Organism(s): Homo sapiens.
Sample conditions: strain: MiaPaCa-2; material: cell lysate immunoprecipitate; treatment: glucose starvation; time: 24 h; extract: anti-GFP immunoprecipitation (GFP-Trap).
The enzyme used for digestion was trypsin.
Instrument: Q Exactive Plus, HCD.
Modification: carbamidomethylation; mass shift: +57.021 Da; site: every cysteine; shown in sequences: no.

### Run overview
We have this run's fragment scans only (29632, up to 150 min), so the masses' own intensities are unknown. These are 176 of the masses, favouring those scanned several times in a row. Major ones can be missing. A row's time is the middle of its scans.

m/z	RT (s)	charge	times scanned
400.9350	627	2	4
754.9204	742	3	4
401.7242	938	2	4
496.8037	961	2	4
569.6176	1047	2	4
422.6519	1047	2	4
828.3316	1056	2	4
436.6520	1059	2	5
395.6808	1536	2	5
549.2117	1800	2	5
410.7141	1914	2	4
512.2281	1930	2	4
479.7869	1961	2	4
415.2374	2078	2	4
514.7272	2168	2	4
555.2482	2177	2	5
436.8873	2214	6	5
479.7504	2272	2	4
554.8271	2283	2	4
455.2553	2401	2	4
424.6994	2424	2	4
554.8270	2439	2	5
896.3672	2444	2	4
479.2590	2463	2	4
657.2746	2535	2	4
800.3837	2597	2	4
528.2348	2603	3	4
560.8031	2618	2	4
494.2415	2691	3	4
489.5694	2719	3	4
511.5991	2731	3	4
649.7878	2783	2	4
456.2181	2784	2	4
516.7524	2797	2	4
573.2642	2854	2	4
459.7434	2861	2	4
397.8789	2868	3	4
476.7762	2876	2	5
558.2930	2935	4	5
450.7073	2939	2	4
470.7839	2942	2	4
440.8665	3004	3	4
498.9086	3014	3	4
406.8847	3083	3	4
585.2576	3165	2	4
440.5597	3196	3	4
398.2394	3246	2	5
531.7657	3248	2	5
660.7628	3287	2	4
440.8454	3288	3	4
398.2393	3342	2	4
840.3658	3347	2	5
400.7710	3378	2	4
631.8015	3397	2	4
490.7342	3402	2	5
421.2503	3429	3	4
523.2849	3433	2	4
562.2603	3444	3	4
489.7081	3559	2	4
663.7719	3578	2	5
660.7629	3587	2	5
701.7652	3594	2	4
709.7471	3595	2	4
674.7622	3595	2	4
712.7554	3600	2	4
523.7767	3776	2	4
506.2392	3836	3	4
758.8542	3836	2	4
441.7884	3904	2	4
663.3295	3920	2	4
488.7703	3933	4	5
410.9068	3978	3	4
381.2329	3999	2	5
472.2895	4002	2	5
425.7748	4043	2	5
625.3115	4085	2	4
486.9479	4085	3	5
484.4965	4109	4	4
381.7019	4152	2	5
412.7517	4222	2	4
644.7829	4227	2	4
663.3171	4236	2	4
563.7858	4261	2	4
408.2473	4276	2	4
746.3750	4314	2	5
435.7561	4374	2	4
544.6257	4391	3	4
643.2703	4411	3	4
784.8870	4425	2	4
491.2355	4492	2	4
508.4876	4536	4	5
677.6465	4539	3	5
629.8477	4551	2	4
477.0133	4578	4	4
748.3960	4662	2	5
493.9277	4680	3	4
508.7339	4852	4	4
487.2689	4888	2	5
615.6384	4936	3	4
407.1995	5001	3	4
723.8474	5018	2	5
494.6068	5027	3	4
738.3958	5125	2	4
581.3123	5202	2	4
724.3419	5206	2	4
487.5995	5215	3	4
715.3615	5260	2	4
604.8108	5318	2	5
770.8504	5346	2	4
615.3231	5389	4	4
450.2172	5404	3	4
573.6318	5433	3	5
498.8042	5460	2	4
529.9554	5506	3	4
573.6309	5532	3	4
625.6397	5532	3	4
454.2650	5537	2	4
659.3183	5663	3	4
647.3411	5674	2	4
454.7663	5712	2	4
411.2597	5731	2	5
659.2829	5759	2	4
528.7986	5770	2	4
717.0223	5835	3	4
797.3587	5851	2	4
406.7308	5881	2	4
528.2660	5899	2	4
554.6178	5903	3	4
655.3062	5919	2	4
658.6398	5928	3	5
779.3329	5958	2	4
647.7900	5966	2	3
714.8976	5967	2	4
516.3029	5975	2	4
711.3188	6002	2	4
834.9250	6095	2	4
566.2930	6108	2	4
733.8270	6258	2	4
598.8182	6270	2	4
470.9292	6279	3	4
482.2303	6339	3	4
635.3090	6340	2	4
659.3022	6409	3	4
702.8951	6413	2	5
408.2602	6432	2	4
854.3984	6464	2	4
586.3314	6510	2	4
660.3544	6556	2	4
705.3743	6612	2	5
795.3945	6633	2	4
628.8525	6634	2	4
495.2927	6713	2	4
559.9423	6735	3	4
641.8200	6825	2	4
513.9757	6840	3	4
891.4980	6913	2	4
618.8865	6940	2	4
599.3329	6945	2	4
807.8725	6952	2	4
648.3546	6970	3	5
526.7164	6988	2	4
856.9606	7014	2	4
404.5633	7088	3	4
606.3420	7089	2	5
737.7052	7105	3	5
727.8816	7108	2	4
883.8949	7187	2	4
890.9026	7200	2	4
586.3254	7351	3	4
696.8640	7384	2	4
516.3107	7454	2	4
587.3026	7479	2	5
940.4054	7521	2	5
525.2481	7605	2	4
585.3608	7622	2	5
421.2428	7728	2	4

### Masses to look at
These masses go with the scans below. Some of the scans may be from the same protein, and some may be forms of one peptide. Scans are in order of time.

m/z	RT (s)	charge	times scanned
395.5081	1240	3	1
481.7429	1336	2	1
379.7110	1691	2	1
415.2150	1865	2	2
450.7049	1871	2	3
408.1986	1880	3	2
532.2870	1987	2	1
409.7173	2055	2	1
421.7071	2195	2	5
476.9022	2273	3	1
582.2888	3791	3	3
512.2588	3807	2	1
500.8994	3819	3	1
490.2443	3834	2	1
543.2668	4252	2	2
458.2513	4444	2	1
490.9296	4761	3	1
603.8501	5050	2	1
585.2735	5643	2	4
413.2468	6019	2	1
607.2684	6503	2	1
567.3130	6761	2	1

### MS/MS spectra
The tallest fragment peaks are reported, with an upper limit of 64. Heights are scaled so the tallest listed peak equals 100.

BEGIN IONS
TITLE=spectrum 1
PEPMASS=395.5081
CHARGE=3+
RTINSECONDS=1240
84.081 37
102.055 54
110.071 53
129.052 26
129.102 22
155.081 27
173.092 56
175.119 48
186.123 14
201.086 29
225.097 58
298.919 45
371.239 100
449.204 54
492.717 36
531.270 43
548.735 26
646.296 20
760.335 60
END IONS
Fragment annotation: y1 at 175.12, y3 at 371.24, y3++ at 186.12, y4 at 531.27, y5 at 646.30, y6 at 760.34, y7++ at 449.20, y8++ at 492.72, b2 at 201.09, y9-NH3++ at 548.74, a2 at 173.09, internal SH at 225.10, imm(E) at 102.06, imm(H) at 110.07
Suggested sequence: AESHNDCPVR - confident

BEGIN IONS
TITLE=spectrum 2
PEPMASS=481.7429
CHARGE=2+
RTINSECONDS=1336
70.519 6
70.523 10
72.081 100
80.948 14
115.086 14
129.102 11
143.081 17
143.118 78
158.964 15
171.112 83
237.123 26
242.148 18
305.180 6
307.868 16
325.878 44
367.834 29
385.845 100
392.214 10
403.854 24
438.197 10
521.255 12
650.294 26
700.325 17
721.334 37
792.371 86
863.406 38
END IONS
Fragment annotation: y3 at 305.18, y4 at 392.21, y5 at 521.26, y6 at 650.29, y7 at 721.33, y8 at 792.37, y9 at 863.41, b2 at 171.11, b3 at 242.15, y1-H2O at 129.10, a2 at 143.12, internal AA-CO at 115.09, internal AA at 143.08, imm(V) at 72.08
Suggested sequence: VAAAEESTGK - confident

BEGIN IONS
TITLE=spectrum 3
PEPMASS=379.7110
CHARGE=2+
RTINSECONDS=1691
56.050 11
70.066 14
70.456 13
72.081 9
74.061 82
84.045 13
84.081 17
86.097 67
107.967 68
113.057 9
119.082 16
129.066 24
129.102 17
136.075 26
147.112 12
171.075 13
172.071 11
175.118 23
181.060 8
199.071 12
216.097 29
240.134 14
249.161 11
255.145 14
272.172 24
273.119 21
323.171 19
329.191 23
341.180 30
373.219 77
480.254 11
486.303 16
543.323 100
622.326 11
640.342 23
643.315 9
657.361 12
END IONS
Fragment annotation: y1 at 175.12, y2 at 272.17, y3 at 373.22, y4 at 486.30, y5 at 543.32, y6 at 657.36, y6++ at 329.19, b2 at 216.10, b3 at 273.12, y2-NH3 at 255.15, y6-NH3 at 640.34, b2-NH3 at 199.07, a1 at 74.06, internal NG at 172.07, imm(P) at 70.07, imm(L/I) at 86.10
Suggested sequence: TNGITPR - confident

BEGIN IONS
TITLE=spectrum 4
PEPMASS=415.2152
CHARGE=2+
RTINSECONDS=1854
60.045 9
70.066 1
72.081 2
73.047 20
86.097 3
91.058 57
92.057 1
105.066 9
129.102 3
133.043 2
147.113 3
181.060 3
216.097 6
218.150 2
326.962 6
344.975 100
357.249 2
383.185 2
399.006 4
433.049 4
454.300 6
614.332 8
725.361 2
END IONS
Fragment annotation: y1 at 147.11, y3 at 357.25, y4 at 454.30, y5 at 614.33, b2 at 216.10, y1-H2O at 129.10, y6-NH3 at 725.36, a1 at 60.05, imm(P) at 70.07, imm(L/I) at 86.10, imm(C(cam)) at 133.04
Suggested sequence: SQCPPIK - confident

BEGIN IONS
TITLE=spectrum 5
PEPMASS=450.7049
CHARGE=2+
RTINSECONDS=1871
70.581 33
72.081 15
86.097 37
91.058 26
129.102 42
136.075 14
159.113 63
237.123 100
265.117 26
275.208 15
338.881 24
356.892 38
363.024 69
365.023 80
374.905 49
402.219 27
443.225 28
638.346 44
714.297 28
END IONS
Fragment annotation: none made
Suggested sequence: no reliable match

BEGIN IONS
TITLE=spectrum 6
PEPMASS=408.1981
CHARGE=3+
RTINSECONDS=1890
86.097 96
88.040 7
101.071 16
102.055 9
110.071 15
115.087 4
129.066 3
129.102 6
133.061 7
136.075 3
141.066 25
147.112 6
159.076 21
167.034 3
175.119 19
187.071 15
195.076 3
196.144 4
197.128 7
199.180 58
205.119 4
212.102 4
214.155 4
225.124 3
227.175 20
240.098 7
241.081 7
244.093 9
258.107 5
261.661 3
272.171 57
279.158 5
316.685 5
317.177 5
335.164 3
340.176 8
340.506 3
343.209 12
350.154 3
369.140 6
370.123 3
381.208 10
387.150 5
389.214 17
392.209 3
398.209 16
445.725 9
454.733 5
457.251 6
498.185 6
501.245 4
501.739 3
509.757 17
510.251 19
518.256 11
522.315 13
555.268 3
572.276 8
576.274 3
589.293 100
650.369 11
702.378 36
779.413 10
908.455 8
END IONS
Fragment annotation: y1 at 175.12, y2 at 272.17, y3++ at 205.12, y4 at 522.32, y4++ at 261.66, y5 at 650.37, y6 at 779.41, y7 at 908.46, y7++ at 454.73, y9++ at 576.27, b2 at 187.07, y3-NH3 at 392.21, y5-NH3++ at 317.18, y6-H2O++ at 381.21, y7-H2O++ at 445.73, y8-H2O++ at 509.76, y8-NH3++ at 510.25, a2 at 159.08, internal QE-H2O at 240.10, internal DQ at 244.09, internal QE at 258.11, internal QEE-H2O at 369.14, internal QEE at 387.15, imm(L/I) at 86.10, imm(D) at 88.04, imm(Q) at 101.07, imm(E) at 102.06, imm(H) at 110.07
Suggested sequence: ADQEEQIHPR - confident

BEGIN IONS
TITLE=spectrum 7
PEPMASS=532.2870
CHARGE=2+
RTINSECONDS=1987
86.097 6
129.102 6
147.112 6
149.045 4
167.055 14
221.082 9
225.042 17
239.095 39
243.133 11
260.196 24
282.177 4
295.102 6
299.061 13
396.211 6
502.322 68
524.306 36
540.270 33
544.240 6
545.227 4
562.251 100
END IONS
Fragment annotation: y1 at 147.11, y2 at 260.20, y4 at 502.32, b5 at 562.25, y1-H2O at 129.10, b5-H2O at 544.24, internal EL at 243.13, imm(L/I) at 86.10
Suggested sequence: FGVEELELK - probable

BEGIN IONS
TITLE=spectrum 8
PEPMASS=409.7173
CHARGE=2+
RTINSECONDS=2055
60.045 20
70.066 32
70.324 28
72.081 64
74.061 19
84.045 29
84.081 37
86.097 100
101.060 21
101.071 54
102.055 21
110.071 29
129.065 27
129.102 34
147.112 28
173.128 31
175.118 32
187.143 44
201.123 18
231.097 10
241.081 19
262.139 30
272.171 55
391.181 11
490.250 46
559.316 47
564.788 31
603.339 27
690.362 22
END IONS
Fragment annotation: y1 at 147.11, y2 at 262.14, y3 at 391.18, y4 at 490.25, y5 at 603.34, y6 at 690.36, b2 at 129.07, y1-H2O at 129.10, a2 at 101.07, internal SI-CO at 173.13, internal SI at 201.12, imm(S) at 60.05, imm(V) at 72.08, imm(E-H2O) at 84.05, imm(K-NH3) at 84.08, imm(L/I) at 86.10, imm(E) at 102.06
Suggested sequence: GASIVEDK - probable

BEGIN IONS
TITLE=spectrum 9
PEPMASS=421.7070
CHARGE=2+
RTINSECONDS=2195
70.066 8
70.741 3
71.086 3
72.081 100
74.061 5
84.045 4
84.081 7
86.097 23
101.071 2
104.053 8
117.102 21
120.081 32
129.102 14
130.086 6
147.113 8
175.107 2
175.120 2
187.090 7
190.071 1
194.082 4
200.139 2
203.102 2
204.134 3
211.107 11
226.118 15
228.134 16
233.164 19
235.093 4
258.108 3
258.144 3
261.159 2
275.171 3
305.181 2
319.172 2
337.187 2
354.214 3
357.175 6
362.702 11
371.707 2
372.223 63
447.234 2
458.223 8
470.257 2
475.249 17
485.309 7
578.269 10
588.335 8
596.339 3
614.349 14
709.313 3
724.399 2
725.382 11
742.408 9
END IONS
Fragment annotation: none made
Suggested sequence: unknown
Part of the spectrum fits: VQEIPQK (2+, m/z 421.24): y1 at 147.11, b2 at 228.13, y2 at 275.17, b3 at 357.18, y3 at 372.22, y4 at 485.31, y5 at 614.35, y6 at 742.41

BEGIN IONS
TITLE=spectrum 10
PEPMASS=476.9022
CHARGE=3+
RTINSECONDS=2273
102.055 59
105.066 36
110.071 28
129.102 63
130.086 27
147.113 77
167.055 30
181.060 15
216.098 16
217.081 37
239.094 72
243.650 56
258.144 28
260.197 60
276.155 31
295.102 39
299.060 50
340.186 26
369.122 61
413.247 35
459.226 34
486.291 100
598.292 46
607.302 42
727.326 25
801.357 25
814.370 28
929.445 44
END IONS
Fragment annotation: y1 at 147.11, y2 at 276.16, y4 at 486.29, y4++ at 243.65, y10++ at 607.30, b2 at 216.10, b5 at 598.29, b7 at 814.37, y1-H2O at 129.10, y1-NH3 at 130.09, y2-H2O at 258.14, internal EPL at 340.19, imm(E) at 102.06
Suggested sequence: SQRPEESEPLEK - confident

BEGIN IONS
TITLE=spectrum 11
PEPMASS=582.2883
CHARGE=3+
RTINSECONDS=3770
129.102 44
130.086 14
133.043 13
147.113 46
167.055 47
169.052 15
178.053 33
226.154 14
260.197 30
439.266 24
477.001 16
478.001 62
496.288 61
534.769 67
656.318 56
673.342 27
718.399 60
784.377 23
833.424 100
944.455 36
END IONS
Fragment annotation: y1 at 147.11, y2 at 260.20, y6 at 718.40, y7 at 833.42, b2 at 226.15, b4 at 439.27, b5 at 496.29, b6 at 656.32, b7 at 784.38, y1-H2O at 129.10, y1-NH3 at 130.09, y8-NH3 at 944.46, imm(C(cam)) at 133.04
Suggested sequence: KPNVGCQQDSEELLK - confident

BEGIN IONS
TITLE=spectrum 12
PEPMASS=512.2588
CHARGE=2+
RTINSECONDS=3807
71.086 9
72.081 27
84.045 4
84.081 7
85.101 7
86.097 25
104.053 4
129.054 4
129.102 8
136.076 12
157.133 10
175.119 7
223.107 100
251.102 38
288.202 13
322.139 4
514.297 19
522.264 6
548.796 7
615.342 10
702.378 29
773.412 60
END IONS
Fragment annotation: y1 at 175.12, y2 at 288.20, y4 at 514.30, y5 at 615.34, y6 at 702.38, y7 at 773.41, b2 at 251.10, b3 at 322.14, a2 at 223.11, imm(E-H2O) at 84.05, imm(L/I) at 86.10, imm(Y) at 136.08
Suggested sequence: SYASTPELR - confident

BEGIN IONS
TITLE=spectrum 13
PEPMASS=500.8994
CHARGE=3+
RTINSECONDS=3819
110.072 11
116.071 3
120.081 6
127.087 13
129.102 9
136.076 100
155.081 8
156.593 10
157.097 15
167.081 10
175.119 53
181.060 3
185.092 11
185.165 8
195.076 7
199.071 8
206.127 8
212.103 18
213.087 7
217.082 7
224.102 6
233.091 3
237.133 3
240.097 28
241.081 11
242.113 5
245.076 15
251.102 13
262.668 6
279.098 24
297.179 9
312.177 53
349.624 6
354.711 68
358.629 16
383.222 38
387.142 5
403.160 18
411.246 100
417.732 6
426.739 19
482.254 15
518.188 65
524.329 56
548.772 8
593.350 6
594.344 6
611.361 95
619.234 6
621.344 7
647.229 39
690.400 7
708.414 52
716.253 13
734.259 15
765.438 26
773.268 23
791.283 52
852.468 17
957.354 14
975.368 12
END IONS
Fragment annotation: y1 at 175.12, y2 at 312.18, y2++ at 156.59, y7 at 852.47, y7++ at 426.74, y9++ at 548.77, b8 at 791.28, y7-H2O++ at 417.73, y8-H2O++ at 482.25, b8-H2O at 773.27, a2 at 233.09, imm(H) at 110.07
Suggested sequence: MESGDEAAIERHR - probable

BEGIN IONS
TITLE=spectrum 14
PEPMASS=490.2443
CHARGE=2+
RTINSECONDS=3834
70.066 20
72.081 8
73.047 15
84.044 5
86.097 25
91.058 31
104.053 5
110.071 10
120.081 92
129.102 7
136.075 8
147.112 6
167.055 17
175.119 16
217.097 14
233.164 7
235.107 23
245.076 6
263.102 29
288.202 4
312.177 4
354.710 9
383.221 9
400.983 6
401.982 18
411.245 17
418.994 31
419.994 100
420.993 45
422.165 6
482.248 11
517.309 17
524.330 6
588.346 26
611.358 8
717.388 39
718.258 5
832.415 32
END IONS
Fragment annotation: y1 at 175.12, y2 at 288.20, y4 at 517.31, y5 at 588.35, y6 at 717.39, y7 at 832.42, b2 at 263.10, a2 at 235.11, internal DE at 245.08, imm(E-H2O) at 84.04, imm(L/I) at 86.10, imm(F) at 120.08
Suggested sequence: FDEATQLR - confident

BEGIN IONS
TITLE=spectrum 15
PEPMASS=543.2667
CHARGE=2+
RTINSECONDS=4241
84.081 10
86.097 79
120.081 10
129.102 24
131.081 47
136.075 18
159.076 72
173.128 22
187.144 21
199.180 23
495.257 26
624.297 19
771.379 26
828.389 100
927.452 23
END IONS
Fragment annotation: y4 at 495.26, y5 at 624.30, y6 at 771.38, y7 at 828.39, y8 at 927.45, b2 at 159.08, y1-H2O at 129.10, a2 at 131.08, imm(K-NH3) at 84.08, imm(F) at 120.08, imm(Y) at 136.08
Suggested sequence: SAVGFEYQGK - confident

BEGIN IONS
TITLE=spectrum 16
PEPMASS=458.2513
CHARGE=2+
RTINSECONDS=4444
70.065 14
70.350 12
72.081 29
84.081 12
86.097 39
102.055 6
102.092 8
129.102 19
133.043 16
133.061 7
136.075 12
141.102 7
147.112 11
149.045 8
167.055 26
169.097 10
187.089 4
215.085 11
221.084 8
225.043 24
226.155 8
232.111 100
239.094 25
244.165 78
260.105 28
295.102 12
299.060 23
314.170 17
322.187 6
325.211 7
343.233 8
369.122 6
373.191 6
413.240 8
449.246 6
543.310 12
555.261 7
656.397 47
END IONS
Fragment annotation: y1 at 147.11, y2 at 244.17, y3 at 343.23, y5 at 543.31, y6 at 656.40, b2 at 260.11, b3 at 373.19, y1-H2O at 129.10, y2-H2O at 226.16, b5-H2O at 555.26, a1 at 133.04, a2 at 232.11, precursor-H2O++ at 449.25, internal LAE at 314.17, internal VLAE at 413.24, imm(P) at 70.07, imm(V) at 72.08, imm(K-NH3) at 84.08, imm(L/I) at 86.10, imm(E) at 102.06
Suggested sequence: CVLAEVPK - confident

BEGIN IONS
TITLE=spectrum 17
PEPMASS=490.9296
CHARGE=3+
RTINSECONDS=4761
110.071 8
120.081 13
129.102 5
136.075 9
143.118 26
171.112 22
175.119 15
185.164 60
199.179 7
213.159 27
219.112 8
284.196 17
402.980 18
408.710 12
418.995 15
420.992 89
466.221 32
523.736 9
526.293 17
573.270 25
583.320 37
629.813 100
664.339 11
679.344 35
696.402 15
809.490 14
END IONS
Fragment annotation: y1 at 175.12, y6++ at 408.71, y7++ at 466.22, y8++ at 523.74, y9++ at 573.27, y10++ at 629.81, y11++ at 679.34, b2 at 213.16, a2 at 185.16
Suggested sequence: IVLVDDRECPVR - confident
Looks chimeric with: AVLLGPPGAGK (2+, m/z 490.30): b2 at 171.11, b3 at 284.20, y6 at 526.29, y7 at 583.32, y8 at 696.40, y9 at 809.49

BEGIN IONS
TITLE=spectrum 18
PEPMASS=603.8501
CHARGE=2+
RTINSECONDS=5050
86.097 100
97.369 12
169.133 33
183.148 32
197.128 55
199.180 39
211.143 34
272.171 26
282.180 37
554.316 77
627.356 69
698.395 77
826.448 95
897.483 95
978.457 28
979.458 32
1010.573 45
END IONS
Fragment annotation: y7 at 627.36, y8 at 698.40, y10 at 826.45, y11 at 897.48, y12 at 1010.57, y13++ at 554.32, b2 at 197.13, a2 at 169.13, internal PL-CO at 183.15, internal PL at 211.14, internal PLA at 282.18, imm(L/I) at 86.10
Suggested sequence: VPLAGAAGGPGIGR(me) - unlikely

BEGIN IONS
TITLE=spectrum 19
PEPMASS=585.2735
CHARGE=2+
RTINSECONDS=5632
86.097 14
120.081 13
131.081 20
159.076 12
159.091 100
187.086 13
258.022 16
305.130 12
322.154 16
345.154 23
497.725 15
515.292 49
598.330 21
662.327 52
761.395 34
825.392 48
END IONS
Fragment annotation: y5 at 515.29, y6 at 662.33, y7 at 825.39, b2 at 159.08, b3 at 345.15, y6-CH4SO at 598.33, y7-CH4SO at 761.40, y8-NH3++ at 497.73, a2 at 131.08, imm(W) at 159.09
Suggested sequence: SAWYM(ox)GPVSR - probable

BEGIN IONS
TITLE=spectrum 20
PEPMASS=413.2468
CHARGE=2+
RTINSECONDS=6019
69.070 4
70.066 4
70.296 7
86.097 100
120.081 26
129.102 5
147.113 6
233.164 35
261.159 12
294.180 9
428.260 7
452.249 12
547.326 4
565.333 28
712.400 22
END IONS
Fragment annotation: y1 at 147.11, y2 at 294.18, y4 at 452.25, y5 at 565.33, y6 at 712.40, b2 at 261.16, y1-H2O at 129.10, y5-H2O at 547.33, a2 at 233.16, imm(L/I) at 86.10, imm(F) at 120.08
Suggested sequence: IFIGTFK - confident

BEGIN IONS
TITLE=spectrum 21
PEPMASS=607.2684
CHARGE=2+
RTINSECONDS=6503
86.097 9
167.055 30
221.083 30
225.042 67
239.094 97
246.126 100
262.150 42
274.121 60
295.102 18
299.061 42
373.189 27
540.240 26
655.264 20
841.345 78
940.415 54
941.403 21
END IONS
Fragment annotation: y2 at 262.15, y4 at 540.24, y5 at 655.26, y6 at 841.35, y7 at 940.42, b2 at 274.12, b3 at 373.19, a2 at 246.13, imm(L/I) at 86.10
Suggested sequence: CLVWDYDSR - confident

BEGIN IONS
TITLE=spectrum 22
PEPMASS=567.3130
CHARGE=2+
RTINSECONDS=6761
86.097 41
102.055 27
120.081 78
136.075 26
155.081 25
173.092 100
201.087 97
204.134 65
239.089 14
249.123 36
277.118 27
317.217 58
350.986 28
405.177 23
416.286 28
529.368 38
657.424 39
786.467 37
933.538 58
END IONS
Fragment annotation: y2 at 204.13, y3 at 317.22, y4 at 416.29, y5 at 529.37, y6 at 657.42, y7 at 786.47, y8 at 933.54, b2 at 201.09, a2 at 173.09, internal EF-CO at 249.12, internal EF at 277.12, internal FEQ at 405.18, imm(L/I) at 86.10, imm(E) at 102.06, imm(F) at 120.08
Suggested sequence: AEFEQIVLGK - confident

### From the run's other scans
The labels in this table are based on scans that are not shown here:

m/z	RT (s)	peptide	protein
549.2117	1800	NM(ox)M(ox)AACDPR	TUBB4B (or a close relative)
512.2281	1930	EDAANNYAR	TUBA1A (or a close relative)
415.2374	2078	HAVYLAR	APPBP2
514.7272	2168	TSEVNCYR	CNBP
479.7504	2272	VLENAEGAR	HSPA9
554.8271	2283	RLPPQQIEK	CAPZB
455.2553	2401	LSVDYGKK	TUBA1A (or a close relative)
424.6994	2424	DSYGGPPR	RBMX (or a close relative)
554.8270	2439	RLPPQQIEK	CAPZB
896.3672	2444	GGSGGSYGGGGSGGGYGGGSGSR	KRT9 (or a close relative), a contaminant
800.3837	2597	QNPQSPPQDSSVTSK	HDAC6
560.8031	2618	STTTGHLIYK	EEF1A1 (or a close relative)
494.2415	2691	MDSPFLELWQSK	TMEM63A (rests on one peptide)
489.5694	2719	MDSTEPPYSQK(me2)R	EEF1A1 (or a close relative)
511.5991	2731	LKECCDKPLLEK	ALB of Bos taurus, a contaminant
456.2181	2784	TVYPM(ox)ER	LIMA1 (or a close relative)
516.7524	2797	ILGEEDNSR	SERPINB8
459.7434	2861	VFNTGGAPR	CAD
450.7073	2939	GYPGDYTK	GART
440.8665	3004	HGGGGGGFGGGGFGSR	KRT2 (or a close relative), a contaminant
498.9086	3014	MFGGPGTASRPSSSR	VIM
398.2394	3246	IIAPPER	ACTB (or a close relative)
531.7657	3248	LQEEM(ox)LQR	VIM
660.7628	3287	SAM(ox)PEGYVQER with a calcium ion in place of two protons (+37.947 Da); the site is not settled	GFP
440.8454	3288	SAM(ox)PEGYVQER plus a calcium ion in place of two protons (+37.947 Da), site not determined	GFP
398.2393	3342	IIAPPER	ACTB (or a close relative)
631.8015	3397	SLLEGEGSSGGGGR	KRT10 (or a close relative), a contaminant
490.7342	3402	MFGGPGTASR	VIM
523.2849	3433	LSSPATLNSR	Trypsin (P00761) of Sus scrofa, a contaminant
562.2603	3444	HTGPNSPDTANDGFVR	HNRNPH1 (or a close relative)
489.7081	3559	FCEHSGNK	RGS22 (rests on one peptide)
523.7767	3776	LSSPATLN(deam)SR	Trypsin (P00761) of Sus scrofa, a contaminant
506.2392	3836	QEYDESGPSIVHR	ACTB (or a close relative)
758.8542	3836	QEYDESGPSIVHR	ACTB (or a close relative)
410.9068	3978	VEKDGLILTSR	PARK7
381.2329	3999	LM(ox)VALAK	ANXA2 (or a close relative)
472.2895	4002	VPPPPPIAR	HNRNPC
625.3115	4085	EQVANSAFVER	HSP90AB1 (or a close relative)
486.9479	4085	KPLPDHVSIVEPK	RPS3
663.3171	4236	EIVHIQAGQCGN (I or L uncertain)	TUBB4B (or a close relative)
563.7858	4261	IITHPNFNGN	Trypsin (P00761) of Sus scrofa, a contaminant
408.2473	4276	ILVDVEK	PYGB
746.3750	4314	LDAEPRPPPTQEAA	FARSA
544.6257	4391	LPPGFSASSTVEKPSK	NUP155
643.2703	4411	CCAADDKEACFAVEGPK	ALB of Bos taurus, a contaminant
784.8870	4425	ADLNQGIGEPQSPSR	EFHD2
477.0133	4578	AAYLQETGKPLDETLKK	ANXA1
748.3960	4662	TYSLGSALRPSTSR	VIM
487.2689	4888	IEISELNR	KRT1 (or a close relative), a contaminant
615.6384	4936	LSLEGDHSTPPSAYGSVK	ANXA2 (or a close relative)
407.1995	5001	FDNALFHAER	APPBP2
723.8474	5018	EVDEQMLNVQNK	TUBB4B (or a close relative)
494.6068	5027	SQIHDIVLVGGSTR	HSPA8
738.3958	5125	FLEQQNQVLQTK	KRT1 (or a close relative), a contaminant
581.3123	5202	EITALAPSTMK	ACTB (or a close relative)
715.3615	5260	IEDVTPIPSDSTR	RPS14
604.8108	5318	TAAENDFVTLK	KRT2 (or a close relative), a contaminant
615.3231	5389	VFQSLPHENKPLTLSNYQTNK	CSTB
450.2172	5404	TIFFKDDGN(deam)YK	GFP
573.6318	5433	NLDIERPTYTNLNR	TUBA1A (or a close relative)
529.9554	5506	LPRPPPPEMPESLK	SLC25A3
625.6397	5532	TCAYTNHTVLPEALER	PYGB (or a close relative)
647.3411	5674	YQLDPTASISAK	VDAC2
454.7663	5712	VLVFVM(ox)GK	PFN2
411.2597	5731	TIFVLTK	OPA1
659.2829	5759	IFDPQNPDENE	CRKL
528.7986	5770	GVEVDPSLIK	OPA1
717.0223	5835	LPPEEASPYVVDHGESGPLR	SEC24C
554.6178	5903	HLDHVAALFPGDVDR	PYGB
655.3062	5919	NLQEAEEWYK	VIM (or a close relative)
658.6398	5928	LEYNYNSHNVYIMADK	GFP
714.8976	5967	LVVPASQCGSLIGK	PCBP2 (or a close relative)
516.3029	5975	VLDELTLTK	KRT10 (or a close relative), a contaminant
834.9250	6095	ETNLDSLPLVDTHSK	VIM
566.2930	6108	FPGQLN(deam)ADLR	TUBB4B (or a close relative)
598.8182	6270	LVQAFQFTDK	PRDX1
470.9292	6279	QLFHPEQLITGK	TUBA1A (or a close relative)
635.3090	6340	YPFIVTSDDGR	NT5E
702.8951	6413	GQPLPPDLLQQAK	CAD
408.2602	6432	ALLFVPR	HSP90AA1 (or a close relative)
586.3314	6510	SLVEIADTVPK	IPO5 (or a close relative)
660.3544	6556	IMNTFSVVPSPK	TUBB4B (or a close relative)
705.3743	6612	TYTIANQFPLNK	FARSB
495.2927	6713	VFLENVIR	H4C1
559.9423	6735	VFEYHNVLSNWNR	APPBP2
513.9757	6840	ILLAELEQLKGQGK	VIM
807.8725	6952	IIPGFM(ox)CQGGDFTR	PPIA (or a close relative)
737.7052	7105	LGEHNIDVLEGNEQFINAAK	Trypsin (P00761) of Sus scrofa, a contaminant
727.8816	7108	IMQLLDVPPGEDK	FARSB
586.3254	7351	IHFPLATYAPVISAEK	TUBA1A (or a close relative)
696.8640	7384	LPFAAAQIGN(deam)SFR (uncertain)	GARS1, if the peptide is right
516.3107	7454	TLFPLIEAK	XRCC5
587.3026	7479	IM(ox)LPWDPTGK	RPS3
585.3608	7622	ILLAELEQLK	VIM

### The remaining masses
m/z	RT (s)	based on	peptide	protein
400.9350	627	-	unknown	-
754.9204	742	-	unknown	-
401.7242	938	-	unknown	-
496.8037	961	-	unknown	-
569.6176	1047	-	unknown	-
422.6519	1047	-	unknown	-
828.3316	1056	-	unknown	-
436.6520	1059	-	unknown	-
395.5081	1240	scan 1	AESHNDCPVR	UPP1
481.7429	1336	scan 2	VAAAEESTGK	CPNE7
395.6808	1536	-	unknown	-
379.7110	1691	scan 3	TNGITPR	PYGB (or a close relative)
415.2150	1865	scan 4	SQCPPIK	UBA6
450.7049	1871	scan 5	unknown	-
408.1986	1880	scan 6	ADQEEQIHPR	LIMA1
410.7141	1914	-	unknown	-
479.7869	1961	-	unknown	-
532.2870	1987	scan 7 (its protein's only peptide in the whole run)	FGVEELELK	PCDHGA2 (rests on one peptide)
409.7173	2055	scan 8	GASIVEDK	GLUD1 (or a close relative)
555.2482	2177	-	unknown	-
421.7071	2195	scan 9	unknown	-
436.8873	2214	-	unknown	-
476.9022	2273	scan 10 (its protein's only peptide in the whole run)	SQRPEESEPLEK	NT5DC1 (rests on one peptide)
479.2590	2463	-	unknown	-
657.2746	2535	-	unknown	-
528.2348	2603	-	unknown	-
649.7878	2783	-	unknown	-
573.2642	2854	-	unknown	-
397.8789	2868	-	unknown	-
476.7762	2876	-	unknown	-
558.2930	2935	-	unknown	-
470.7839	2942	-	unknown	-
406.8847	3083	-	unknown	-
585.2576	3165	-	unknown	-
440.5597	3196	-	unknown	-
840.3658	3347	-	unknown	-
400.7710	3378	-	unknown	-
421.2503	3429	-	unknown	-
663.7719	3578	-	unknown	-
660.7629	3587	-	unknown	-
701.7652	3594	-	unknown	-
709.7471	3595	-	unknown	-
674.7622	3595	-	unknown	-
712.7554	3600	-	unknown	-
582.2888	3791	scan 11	KPNVGCQQDSEELLK	UBA6
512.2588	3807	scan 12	SYASTPELR	DOCK11 (or a close relative)
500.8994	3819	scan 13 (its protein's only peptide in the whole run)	MESGDEAAIERHR	RNASEH2C (rests on one peptide)
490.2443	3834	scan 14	FDEATQLR	PFKL
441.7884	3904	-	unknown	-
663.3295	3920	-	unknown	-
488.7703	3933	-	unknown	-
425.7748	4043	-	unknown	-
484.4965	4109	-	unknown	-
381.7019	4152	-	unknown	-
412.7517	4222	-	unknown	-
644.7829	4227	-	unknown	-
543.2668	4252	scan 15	SAVGFEYQGK	CTTN
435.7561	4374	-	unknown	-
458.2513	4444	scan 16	CVLAEVPK	CPNE7
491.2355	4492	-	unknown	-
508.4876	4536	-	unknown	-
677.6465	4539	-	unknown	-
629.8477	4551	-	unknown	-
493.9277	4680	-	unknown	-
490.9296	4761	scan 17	IVLVDDRECPVR	PFAS
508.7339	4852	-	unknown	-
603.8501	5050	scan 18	VPLAGAAGGPGIGR(me) (only a guess)	SNRPB, if the peptide is right
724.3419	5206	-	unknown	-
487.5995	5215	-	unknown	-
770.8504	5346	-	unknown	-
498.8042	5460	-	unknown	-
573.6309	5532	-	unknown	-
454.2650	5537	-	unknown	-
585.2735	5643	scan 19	SAWYM(ox)GPVSR	CRKL
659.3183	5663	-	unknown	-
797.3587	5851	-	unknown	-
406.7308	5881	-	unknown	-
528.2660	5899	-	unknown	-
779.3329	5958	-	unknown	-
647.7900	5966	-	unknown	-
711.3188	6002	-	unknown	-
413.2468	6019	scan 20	IFIGTFK	SNRPB (or a close relative)
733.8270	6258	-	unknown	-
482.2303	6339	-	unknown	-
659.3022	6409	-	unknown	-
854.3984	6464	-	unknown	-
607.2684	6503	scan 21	CLVWDYDSR	CPNE7
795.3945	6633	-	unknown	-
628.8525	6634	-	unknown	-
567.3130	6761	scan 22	AEFEQIVLGK	UPP1
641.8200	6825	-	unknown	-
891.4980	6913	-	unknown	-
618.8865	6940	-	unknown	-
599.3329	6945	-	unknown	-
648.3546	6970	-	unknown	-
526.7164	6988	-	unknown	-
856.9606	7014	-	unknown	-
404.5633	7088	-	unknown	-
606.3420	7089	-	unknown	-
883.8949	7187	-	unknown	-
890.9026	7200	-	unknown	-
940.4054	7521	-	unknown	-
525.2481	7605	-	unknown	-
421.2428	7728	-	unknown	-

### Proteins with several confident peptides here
- Scans 1 and 22: 2 peptides of Uridine phosphorylase 1 (UPP1, Q16831). These scans cover residues 11-20 and 165-174 of its 310 residues.
- Scans 2, 16 and 21: 3 peptides of Copine-7 (CPNE7, Q9UBL6). These scans cover residues 303-311, 498-507 and 597-604 of its 633 residues.
- Scans 4 and 11: 2 peptides of Ubiquitin-like modifier-activating enzyme 6 (UBA6, A0AVT1). These scans cover residues 176-182 and 342-356 of its 1052 residues.